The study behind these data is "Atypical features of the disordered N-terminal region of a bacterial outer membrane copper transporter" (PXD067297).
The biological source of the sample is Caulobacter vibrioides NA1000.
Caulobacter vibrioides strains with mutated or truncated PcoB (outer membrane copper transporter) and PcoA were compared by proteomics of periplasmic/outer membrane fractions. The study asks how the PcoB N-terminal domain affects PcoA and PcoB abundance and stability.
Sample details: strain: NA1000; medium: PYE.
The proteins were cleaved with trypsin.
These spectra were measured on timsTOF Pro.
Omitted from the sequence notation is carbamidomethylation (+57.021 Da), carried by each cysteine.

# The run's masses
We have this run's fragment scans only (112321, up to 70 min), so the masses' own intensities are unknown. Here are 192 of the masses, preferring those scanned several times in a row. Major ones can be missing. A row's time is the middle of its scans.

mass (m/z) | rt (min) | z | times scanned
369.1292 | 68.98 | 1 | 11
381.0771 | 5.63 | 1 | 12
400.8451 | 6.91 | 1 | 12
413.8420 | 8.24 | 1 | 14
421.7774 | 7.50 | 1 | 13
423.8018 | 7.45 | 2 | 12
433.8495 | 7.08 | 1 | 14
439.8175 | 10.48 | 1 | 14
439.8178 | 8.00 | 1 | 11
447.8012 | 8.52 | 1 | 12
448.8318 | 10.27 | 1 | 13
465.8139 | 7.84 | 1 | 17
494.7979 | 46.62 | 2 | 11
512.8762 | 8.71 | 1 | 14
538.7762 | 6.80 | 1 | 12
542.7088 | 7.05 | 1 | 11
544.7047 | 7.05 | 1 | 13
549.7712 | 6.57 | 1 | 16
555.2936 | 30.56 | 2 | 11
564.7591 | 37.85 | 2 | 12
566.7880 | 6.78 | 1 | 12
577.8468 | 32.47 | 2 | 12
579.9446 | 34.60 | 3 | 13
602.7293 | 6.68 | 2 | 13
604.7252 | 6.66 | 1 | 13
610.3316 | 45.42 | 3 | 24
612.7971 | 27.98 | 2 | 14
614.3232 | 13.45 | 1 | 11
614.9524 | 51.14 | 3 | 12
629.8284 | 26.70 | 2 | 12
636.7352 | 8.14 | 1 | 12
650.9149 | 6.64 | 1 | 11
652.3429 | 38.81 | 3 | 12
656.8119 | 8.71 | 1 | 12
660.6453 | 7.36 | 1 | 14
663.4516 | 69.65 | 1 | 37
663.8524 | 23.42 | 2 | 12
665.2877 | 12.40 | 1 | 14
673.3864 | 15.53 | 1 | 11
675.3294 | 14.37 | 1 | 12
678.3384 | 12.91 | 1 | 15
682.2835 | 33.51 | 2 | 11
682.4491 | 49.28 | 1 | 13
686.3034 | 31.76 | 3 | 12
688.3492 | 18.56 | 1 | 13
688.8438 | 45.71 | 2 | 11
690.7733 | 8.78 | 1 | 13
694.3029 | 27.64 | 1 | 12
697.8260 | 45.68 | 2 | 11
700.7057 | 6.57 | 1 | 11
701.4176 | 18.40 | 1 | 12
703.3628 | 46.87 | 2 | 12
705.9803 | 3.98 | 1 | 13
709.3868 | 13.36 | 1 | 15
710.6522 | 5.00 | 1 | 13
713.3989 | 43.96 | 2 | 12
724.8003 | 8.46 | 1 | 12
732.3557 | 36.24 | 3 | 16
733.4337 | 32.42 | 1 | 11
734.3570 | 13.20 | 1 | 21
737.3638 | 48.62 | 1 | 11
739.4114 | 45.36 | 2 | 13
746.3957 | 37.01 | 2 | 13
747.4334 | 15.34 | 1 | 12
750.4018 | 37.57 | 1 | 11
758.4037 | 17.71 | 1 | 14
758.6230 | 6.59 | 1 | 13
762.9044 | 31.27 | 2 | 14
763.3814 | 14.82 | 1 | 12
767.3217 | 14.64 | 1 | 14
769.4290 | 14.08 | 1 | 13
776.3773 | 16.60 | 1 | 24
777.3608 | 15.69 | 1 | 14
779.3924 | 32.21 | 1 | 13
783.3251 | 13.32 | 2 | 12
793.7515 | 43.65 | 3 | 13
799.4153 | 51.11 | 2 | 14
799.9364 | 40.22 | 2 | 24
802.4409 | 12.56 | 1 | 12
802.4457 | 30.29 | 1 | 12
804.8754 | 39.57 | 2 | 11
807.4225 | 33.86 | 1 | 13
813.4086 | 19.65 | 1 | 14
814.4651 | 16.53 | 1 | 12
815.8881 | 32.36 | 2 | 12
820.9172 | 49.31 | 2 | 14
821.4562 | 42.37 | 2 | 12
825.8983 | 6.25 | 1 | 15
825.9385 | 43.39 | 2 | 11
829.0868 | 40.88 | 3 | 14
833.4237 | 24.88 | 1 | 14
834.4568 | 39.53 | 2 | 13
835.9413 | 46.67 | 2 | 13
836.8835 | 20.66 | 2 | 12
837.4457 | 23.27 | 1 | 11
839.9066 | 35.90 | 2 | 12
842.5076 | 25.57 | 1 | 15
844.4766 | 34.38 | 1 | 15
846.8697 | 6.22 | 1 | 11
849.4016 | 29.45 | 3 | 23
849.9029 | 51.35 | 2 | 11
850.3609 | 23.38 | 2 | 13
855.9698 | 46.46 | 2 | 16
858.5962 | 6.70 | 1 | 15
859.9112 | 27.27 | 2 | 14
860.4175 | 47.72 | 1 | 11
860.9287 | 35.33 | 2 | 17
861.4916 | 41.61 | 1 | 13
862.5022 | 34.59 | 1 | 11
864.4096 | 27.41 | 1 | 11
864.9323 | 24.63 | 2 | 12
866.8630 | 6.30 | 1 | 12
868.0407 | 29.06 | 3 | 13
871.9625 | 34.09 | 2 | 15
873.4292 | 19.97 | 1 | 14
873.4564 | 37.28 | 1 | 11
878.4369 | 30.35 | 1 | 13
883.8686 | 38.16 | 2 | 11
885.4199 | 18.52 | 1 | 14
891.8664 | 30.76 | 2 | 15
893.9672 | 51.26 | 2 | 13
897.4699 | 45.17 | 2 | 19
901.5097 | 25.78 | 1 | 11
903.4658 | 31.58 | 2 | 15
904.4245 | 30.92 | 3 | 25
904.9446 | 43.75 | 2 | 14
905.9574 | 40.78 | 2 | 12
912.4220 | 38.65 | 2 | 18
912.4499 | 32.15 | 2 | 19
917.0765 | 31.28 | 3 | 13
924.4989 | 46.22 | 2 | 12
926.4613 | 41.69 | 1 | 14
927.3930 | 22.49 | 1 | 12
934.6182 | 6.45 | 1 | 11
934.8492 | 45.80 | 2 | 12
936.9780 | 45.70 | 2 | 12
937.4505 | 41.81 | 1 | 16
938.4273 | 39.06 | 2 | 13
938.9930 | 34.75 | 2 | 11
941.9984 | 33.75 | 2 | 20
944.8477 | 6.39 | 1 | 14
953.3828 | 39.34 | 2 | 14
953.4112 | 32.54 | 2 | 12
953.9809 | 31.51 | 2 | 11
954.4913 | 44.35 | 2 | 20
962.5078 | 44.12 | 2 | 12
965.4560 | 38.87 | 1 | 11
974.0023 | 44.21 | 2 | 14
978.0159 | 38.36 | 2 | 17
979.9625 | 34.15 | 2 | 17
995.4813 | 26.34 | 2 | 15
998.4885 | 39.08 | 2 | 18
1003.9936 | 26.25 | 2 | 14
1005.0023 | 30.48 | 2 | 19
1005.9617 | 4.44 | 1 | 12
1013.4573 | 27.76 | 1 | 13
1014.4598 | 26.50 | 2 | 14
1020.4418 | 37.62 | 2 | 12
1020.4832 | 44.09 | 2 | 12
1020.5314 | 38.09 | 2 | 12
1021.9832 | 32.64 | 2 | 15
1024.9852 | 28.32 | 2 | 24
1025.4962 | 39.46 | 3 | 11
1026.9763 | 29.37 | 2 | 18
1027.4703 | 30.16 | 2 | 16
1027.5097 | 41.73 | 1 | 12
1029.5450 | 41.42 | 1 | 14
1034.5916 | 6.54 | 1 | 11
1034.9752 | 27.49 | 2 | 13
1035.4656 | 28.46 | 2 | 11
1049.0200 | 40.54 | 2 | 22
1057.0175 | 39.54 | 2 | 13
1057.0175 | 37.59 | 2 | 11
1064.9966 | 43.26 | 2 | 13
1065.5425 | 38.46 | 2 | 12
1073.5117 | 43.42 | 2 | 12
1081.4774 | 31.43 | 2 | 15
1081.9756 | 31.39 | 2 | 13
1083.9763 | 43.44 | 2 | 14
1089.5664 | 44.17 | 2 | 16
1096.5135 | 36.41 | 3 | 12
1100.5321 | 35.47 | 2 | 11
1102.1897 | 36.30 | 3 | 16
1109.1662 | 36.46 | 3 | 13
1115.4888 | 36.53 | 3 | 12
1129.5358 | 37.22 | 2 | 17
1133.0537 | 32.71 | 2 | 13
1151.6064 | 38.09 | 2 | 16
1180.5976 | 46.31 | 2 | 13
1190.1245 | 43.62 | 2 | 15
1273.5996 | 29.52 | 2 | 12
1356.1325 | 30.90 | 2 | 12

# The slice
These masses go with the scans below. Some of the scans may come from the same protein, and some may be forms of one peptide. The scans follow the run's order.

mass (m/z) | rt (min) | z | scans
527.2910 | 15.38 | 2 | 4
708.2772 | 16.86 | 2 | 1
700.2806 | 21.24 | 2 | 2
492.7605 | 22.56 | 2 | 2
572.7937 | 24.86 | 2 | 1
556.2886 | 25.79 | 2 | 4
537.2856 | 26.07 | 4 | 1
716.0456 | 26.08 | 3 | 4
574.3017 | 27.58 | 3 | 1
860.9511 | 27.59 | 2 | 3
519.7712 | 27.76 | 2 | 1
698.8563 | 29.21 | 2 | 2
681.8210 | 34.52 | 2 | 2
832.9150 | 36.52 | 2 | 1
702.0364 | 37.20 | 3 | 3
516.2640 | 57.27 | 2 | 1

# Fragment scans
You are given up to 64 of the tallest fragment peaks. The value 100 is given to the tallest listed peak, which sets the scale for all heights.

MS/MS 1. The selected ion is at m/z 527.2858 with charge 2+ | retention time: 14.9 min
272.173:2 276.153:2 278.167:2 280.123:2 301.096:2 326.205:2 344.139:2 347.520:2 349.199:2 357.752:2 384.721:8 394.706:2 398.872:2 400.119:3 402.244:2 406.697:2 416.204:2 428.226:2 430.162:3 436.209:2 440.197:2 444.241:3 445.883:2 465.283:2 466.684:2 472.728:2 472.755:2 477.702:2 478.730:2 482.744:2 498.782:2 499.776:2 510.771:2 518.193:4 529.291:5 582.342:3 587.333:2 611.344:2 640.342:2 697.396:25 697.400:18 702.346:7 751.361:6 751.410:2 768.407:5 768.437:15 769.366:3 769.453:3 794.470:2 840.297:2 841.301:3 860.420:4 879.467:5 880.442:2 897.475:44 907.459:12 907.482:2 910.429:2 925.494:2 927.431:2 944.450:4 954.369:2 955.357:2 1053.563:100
Explained peaks:
y2	276.153
y6++	349.199
y7++	384.721
y4	444.241
y9++	498.782
y5-H2O	582.342
y6	697.400
y7-NH3	751.410
y7	768.437
y8-H2O	879.467
y8-NH3	880.442
y8	897.475
b9	907.459
precursor	1053.563
Assignment: GVEAPRPAEK
Chance of being right: 99%

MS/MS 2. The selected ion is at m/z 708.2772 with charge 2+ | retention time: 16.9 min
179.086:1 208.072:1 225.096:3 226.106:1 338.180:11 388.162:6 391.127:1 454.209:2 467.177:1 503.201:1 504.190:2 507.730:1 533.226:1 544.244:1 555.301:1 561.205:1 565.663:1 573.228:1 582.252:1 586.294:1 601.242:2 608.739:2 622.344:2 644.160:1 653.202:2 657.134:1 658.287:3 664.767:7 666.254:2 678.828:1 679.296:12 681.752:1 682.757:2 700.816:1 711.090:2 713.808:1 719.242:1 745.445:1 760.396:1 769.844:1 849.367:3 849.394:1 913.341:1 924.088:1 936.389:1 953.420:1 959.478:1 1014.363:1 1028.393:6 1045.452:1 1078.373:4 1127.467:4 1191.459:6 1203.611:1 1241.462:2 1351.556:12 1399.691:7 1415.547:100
Explained peaks:
b2	225.096
y2	338.180
b3	388.162
y4	582.252
y10++	664.767
y5	679.296
b6-H2O	719.242
y7-CH4SO	849.367
y8	1028.393
b9	1078.373
y9-CH4SO	1127.467
y9	1191.459
b10	1241.462
precursor	1415.547
Assignment: SHYDM(+15.99)SPEDYR
Chance of being right: 99%

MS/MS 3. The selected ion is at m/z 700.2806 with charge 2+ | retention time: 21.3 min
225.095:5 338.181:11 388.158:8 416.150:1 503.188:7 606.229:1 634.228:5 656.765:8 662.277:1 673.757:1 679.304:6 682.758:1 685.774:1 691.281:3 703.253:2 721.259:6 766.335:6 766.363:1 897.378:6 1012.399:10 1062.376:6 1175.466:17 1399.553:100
Against scan 2, the neutral mass is about 15.99 Da lighter. The peaks in common include that scan's b2, b3, y2 and y5. Moved by the same mass, divided by the ion's charge: scan 2's b9 to 1062.376, y8 to 1012.399, y9 to 1175.466, y10++ to 656.765.
Explained peaks:
b2	225.095
y2	338.181
b3	388.158
b4	503.188
a5	606.229
b5	634.228
y10++	656.765
y5-NH3	662.277
y5	679.304
precursor-H2O++	691.281
b6-H2O	703.253
b6	721.259
y6	766.335
y7	897.378
y8	1012.399
b9	1062.376
y9	1175.466
precursor	1399.553
Assignment: SHYDMSPEDYR
Chance of being right: 99%

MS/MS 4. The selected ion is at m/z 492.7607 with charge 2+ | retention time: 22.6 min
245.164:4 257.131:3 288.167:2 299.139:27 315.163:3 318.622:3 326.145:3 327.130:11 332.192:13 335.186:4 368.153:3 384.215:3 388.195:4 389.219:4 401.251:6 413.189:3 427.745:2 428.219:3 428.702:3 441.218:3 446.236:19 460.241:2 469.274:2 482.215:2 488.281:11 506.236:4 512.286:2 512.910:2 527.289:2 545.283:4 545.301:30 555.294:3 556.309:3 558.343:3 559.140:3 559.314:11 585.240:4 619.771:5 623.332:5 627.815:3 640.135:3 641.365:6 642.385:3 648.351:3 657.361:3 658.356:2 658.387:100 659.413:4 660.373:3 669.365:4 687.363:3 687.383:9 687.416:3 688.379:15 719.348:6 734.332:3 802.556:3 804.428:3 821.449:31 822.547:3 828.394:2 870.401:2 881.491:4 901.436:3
Explained peaks:
a2	299.139
y3-NH3	315.163
b2	327.130
y3	332.192
y4	446.236
y5	545.301
y6-NH3	641.365
y6	658.387
y7-NH3	804.428
y7	821.449
Assignment: YYLVNGQK
Chance of being right: 99%

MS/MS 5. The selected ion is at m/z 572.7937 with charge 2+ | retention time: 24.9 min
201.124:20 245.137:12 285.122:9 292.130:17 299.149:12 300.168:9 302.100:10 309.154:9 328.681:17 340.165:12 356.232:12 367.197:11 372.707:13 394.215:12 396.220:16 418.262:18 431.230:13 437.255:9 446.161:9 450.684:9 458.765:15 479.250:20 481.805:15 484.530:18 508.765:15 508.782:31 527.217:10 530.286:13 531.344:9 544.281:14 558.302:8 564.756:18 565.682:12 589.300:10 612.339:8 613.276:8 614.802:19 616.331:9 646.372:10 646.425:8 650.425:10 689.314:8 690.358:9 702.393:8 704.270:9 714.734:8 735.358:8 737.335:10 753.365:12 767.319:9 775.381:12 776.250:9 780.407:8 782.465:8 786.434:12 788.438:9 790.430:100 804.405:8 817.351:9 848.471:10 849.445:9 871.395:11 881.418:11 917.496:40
Explained peaks:
y7++	367.197
y4	418.262
y9++	431.230
y5	531.344
y6	646.372
y8	790.430
Assignment: EPGAGSDLASLK
Chance of being right: 80%

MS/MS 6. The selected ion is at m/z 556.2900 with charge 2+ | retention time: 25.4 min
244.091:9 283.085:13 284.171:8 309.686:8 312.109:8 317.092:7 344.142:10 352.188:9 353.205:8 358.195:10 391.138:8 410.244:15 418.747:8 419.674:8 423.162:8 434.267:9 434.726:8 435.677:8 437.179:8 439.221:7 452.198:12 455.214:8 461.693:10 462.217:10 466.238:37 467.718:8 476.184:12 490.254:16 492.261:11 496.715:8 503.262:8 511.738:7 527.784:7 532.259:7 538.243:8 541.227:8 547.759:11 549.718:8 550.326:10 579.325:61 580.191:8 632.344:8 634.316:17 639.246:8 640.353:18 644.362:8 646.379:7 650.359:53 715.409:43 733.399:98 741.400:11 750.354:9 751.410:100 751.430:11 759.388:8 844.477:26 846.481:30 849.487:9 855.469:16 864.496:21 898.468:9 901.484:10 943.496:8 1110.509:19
Explained peaks:
y3-NH3	344.142
y4	462.217
b5	466.238
b6	579.325
b7-H2O	632.344
b7	650.359
b8-H2O	733.399
b8	751.410
b9-H2O	846.481
b9	864.496
Assignment: TVHGALATLND
Chance of being right: 99%

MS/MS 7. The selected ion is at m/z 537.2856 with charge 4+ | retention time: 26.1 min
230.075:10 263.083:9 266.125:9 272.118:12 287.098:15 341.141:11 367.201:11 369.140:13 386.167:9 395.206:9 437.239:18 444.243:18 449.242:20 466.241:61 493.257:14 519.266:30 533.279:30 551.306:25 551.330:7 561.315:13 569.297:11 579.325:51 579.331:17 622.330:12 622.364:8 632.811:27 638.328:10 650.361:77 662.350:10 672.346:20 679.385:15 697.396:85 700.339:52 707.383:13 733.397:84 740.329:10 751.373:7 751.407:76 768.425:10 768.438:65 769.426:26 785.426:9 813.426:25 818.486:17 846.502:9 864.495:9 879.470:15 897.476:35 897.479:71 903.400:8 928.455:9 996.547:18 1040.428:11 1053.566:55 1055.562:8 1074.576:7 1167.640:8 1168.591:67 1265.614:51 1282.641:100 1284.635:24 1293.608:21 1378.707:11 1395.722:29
Against scan 6, the neutral mass is about 1034.55 Da heavier. The peaks in common include that scan's b5, b6, b7, b8 and b9.
Explained peaks:
internal ND	230.075
internal HGA	266.125
internal NDG	287.098
b8-H2O++	367.201
internal NDGV	386.167
b4	395.206
y4	444.243
y8++	449.242
b5	466.241
a6	551.330
b6-H2O	561.315
b6	579.325
a7	622.364
y12-H2O++	632.811
b7	650.361
y6-H2O	679.385
y6	697.396
b8-H2O	733.397
b8	751.407
y7	768.438
b9	864.495
y8-H2O	879.470
y8	897.479
y9	996.547
y10	1053.566
y11	1168.591
y12-NH3	1265.614
y12	1282.641
b14	1378.707
y13	1395.722
Assignment: TVHGALATLNDGVEAPRPAEK
Chance of being right: 99%

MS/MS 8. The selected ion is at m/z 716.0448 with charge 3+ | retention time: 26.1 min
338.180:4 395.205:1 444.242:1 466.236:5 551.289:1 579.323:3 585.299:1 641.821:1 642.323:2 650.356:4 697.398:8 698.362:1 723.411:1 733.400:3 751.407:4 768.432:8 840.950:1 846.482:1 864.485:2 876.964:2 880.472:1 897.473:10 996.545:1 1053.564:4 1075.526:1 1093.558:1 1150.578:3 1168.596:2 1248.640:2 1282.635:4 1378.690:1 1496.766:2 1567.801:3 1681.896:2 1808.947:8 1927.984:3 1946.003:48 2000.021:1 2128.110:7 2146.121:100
The same neutral mass as scan 7, at another charge and at about the same time. Recurring here: scan 7's y4, y6, y7, y8, y9, y10, y11 and y12.
Explained peaks:
b3	338.180
b4	395.205
y4	444.242
b5	466.236
internal PRPAE	551.289
b6	579.323
y12++	641.821
b7	650.356
y6	697.398
y13++	698.362
a8	723.411
b8-H2O	733.400
b8	751.407
y7	768.432
y16++	840.950
b9-H2O	846.482
b9	864.485
y8	897.473
y9	996.545
y10	1053.564
b11	1093.558
b12	1150.578
y11	1168.596
y12	1282.635
b14	1378.690
y14	1496.766
y15	1567.801
y18	1808.947
y19-H2O	1927.984
y19	1946.003
b20	2000.021
precursor	2146.121
Assignment: TVHGALATLNDGVEAPRPAEK
Chance of being right: 99%

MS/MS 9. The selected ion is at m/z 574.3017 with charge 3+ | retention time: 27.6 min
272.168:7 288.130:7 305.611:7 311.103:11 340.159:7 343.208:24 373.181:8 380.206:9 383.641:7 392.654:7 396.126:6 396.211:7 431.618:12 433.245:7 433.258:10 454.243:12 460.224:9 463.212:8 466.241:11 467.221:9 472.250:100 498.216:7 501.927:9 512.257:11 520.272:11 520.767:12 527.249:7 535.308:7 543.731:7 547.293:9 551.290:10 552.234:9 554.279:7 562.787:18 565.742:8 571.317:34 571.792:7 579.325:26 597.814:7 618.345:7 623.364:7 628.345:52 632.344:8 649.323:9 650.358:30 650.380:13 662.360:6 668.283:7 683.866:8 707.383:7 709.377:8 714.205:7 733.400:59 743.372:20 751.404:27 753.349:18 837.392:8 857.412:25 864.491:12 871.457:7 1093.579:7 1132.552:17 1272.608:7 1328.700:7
Compared with scan 8, the neutral mass is about 425.23 Da lighter. Recurring here: scan 8's b5, b6, b7, b8, b9 and b11. Shifted by that mass: that scan's y6 to 272.168 (y2 here), y7 to 343.208 (y3 here), y8 to 472.250 (y4 here), y9 to 571.317 (y5 here), y10 to 628.345 (y6 here).
Explained peaks:
y2	272.168
y3	343.208
y4-H2O	454.243
b5	466.241
y4	472.250
b11++	547.293
y11-H2O++	562.787
y5	571.317
y11++	571.792
b6	579.325
y6	628.345
b7-H2O	632.344
b7	650.358
b8-H2O	733.400
y7	743.372
b8	751.404
y8	857.412
b9	864.491
b11	1093.579
b12-H2O	1132.552
Assignment: TVHGALATLNDGVEAPR
Chance of being right: 99%

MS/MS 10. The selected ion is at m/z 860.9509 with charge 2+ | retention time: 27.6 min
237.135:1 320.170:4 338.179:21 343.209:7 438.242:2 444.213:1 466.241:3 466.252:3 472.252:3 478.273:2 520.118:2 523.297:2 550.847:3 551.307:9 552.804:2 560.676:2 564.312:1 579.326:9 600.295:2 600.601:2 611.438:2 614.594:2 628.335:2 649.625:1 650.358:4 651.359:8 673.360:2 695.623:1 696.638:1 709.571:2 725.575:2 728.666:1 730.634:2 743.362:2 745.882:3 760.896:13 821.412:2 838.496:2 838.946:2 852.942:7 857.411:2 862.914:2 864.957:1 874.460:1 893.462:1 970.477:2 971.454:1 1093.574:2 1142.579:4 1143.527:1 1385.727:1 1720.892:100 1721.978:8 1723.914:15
The same neutral mass as scan 9, at another charge and at about the same time. Shared peaks include that scan's b6, b7, b11, y3, y4, y6, y7 and y8.
Explained peaks:
b3-H2O	320.170
b3	338.179
y3	343.209
a5	438.242
b5	466.241
y4	472.252
b6	579.326
y6	628.335
b7	650.358
y7	743.362
y15++	760.896
y8	857.411
y9	970.477
b11	1093.574
y11	1142.579
precursor	1720.892
Assignment: TVHGALATLNDGVEAPR
Chance of being right: 99%

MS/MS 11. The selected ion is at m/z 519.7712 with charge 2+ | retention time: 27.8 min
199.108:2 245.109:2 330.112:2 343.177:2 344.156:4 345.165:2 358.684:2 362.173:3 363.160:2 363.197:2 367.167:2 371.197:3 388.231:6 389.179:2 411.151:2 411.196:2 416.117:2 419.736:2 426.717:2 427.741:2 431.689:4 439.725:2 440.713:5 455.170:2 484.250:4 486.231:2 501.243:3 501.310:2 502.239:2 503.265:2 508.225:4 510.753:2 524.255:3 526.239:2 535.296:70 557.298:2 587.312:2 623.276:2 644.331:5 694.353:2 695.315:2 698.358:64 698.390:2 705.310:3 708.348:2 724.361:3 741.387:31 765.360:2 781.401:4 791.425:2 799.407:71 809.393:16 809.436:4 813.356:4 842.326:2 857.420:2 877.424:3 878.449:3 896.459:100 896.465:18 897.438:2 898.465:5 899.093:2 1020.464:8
Explained peaks:
internal PT	199.108
y3-NH3	371.197
y3	388.231
y7-H2O++	439.725
y8++	484.250
b5-H2O	486.231
y4	535.296
internal PTYFN	623.276
y5	698.358
b7	765.360
y6-H2O	781.401
y6	799.407
y7-H2O	878.449
y7	896.465
Assignment: AAPTYFNVR
Chance of being right: 99%

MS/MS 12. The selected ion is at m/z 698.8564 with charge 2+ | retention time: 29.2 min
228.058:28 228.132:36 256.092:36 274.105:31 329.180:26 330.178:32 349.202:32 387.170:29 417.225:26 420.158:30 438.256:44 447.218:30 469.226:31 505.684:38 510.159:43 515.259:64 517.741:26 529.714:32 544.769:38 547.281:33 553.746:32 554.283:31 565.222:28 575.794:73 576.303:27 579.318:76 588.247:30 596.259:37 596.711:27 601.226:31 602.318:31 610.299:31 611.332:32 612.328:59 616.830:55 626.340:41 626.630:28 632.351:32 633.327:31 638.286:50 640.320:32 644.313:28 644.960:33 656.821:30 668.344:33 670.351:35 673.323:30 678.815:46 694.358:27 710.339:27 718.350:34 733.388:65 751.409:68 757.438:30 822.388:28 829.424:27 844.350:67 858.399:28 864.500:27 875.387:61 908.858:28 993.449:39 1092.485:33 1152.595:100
Against scan 6, the neutral mass is about 285.13 Da heavier. Shared peaks include that scan's b6, b8 and b9.
Explained peaks:
b11++	547.281
b12++	575.794
b6	579.318
b7-H2O	632.351
b8-H2O	733.388
b8	751.409
b9	864.500
Assignment: TVHGALATLNDGVE
Chance of being right: 75%

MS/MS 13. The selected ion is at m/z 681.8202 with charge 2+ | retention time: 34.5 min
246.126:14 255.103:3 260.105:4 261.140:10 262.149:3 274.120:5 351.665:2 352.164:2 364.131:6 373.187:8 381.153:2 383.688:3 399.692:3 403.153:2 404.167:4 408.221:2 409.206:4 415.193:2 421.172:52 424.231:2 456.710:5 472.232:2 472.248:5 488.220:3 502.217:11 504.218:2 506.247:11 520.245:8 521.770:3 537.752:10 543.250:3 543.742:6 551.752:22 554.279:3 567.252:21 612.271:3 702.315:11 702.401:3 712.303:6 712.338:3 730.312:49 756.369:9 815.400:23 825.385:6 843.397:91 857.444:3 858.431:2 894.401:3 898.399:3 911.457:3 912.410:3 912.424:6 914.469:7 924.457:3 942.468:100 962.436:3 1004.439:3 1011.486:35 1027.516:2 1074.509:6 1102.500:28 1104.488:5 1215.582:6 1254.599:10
Explained peaks:
internal CL-CO	246.126
internal VC	260.105
y2	261.140
internal CL	274.120
internal IVC	373.187
internal QHD	381.153
y3	421.172
y4	520.245
b9++	551.752
b5	567.252
a6	702.315
b6-H2O	712.303
b6	730.312
a7	815.400
b7-H2O	825.385
b7	843.397
a8	914.469
b8-H2O	924.457
b8	942.468
a9	1074.509
b9	1102.500
b10	1215.582
Assignment: SVQHDYIVCLE
Chance of being right: 99%

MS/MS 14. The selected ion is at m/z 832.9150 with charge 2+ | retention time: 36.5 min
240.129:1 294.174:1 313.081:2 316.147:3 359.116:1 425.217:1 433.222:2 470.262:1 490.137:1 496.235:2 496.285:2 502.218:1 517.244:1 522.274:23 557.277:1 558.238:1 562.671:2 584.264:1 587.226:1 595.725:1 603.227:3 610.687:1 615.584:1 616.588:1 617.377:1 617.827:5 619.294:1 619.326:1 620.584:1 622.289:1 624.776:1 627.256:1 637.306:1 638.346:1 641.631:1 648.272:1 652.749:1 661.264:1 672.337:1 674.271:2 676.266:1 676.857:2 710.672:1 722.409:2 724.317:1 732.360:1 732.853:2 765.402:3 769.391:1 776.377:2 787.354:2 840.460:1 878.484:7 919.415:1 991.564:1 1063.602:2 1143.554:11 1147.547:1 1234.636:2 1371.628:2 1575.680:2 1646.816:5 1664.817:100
Explained peaks:
b3	316.147
y3	425.217
y8++	496.285
y4	522.274
b6	603.227
y11++	617.827
y5-H2O	619.294
y5	637.306
b7	674.271
y13++	732.853
y6	765.402
y14++	776.377
b8	787.354
y7	878.484
y8	991.564
b11	1143.554
y11	1234.636
b13	1371.628
precursor	1664.817
Assignment: LSDDGDALIKDPMFK
Chance of being right: 99%

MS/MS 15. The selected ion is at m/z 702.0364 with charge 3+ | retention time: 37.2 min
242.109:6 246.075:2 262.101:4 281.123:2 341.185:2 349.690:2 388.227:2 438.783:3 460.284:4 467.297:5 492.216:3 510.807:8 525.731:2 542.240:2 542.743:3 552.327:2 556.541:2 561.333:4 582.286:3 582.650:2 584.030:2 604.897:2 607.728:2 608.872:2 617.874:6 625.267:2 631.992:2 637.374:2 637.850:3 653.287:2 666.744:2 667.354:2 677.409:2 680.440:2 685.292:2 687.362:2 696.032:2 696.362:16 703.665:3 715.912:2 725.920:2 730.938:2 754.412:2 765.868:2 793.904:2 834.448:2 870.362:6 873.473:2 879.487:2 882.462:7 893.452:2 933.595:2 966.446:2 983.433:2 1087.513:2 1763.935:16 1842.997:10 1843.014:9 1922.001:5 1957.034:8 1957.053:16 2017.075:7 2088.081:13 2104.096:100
Explained peaks:
b3	242.109
y2	262.101
b4	341.185
y9++	492.216
b10++	510.807
y10++	542.743
b11-H2O++	552.327
b11++	561.333
b12-H2O++	608.872
b12++	617.874
b13-H2O++	637.374
precursor-H2O+++	696.032
precursor-NH3+++	696.362
y8	870.362
y16-H2O++	873.473
y16++	882.462
y9	983.433
y16	1763.935
b18	1843.014
b19	1957.053
y19	2017.075
precursor	2104.096
Assignment: SPGVTVRPIITLGGEHEVNE
Chance of being right: 85%

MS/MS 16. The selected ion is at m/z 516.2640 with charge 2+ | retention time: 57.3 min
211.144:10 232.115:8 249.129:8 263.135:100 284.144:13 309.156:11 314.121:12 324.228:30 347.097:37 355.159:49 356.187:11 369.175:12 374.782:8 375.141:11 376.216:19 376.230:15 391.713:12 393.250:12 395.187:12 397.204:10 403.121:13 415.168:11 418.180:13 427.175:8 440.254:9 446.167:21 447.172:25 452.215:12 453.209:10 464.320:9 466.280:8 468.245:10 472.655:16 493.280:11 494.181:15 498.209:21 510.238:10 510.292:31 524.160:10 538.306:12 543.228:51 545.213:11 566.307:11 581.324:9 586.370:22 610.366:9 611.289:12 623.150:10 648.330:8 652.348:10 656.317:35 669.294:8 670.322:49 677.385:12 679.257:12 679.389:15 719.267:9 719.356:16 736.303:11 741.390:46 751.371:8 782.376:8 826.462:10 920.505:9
Explained peaks:
y2	263.135
internal PIL	324.228
b3	347.097
y3	376.216
b4	446.167
b5	543.228
y5	586.370
b6	656.317
b7-H2O	751.371
Assignment: ADCVPILPF
Chance of being right: 95%

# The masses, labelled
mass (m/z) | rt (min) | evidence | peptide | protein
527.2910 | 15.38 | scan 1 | GVEAPRPAEK | ROS/MUCR transcriptional regulator (A0A0H3C7B0)
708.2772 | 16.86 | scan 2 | SHYDM(+15.99)SPEDYR | ROS/MUCR transcriptional regulator (A0A0H3C7B0)
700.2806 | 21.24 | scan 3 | SHYDMSPEDYR | ROS/MUCR transcriptional regulator (A0A0H3C7B0)
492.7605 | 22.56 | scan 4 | YYLVNGQK | Acyl-CoA dehydrogenase (A0A0H3C7R5)
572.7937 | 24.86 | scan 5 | EPGAGSDLASLK (uncertain) | Acyl-CoA dehydrogenase (A0A0H3C7R5), if the peptide is right
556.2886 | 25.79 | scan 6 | TVHGALATLND | ROS/MUCR transcriptional regulator (A0A0H3C7B0)
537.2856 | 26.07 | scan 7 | TVHGALATLNDGVEAPRPAEK | ROS/MUCR transcriptional regulator (A0A0H3C7B0)
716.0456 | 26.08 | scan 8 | TVHGALATLNDGVEAPRPAEK | ROS/MUCR transcriptional regulator (A0A0H3C7B0)
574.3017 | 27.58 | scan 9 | TVHGALATLNDGVEAPR | ROS/MUCR transcriptional regulator (A0A0H3C7B0)
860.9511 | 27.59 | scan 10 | TVHGALATLNDGVEAPR | ROS/MUCR transcriptional regulator (A0A0H3C7B0)
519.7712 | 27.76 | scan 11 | AAPTYFNVR | Acyl-CoA dehydrogenase (A0A0H3C7R5)
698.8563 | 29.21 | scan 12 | TVHGALATLNDGVE (uncertain) | ROS/MUCR transcriptional regulator (A0A0H3C7B0), if the peptide is right
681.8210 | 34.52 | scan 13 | SVQHDYIVCLE | ROS/MUCR transcriptional regulator (A0A0H3C7B0)
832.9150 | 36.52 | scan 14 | LSDDGDALIKDPMFK | Acyl-CoA dehydrogenase (A0A0H3C7R5)
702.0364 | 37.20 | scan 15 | SPGVTVRPIITLGGEHEVNE | Acyl-CoA dehydrogenase (A0A0H3C7R5)
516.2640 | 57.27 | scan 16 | ADCVPILPF | Acyl-CoA dehydrogenase (A0A0H3C7R5)

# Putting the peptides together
- Scans 1, 2, 3, 6, 7, 8, 9, 10 and 13: 6 peptides of ROS/MUCR transcriptional regulator (CCNA_01418, A0A0H3C7B0). These scans cover residues 47-67, 77-87 and 101-111 of its 148 residues. Scan 12 may belong here too.
- Scans 4, 11, 14, 15 and 16: 5 peptides of Acyl-CoA dehydrogenase (CCNA_01368, A0A0H3C7R5). These scans cover residues 84-92, 155-162, 199-218, 274-288 and 373-381 of its 404 residues. Scan 5 may belong here too.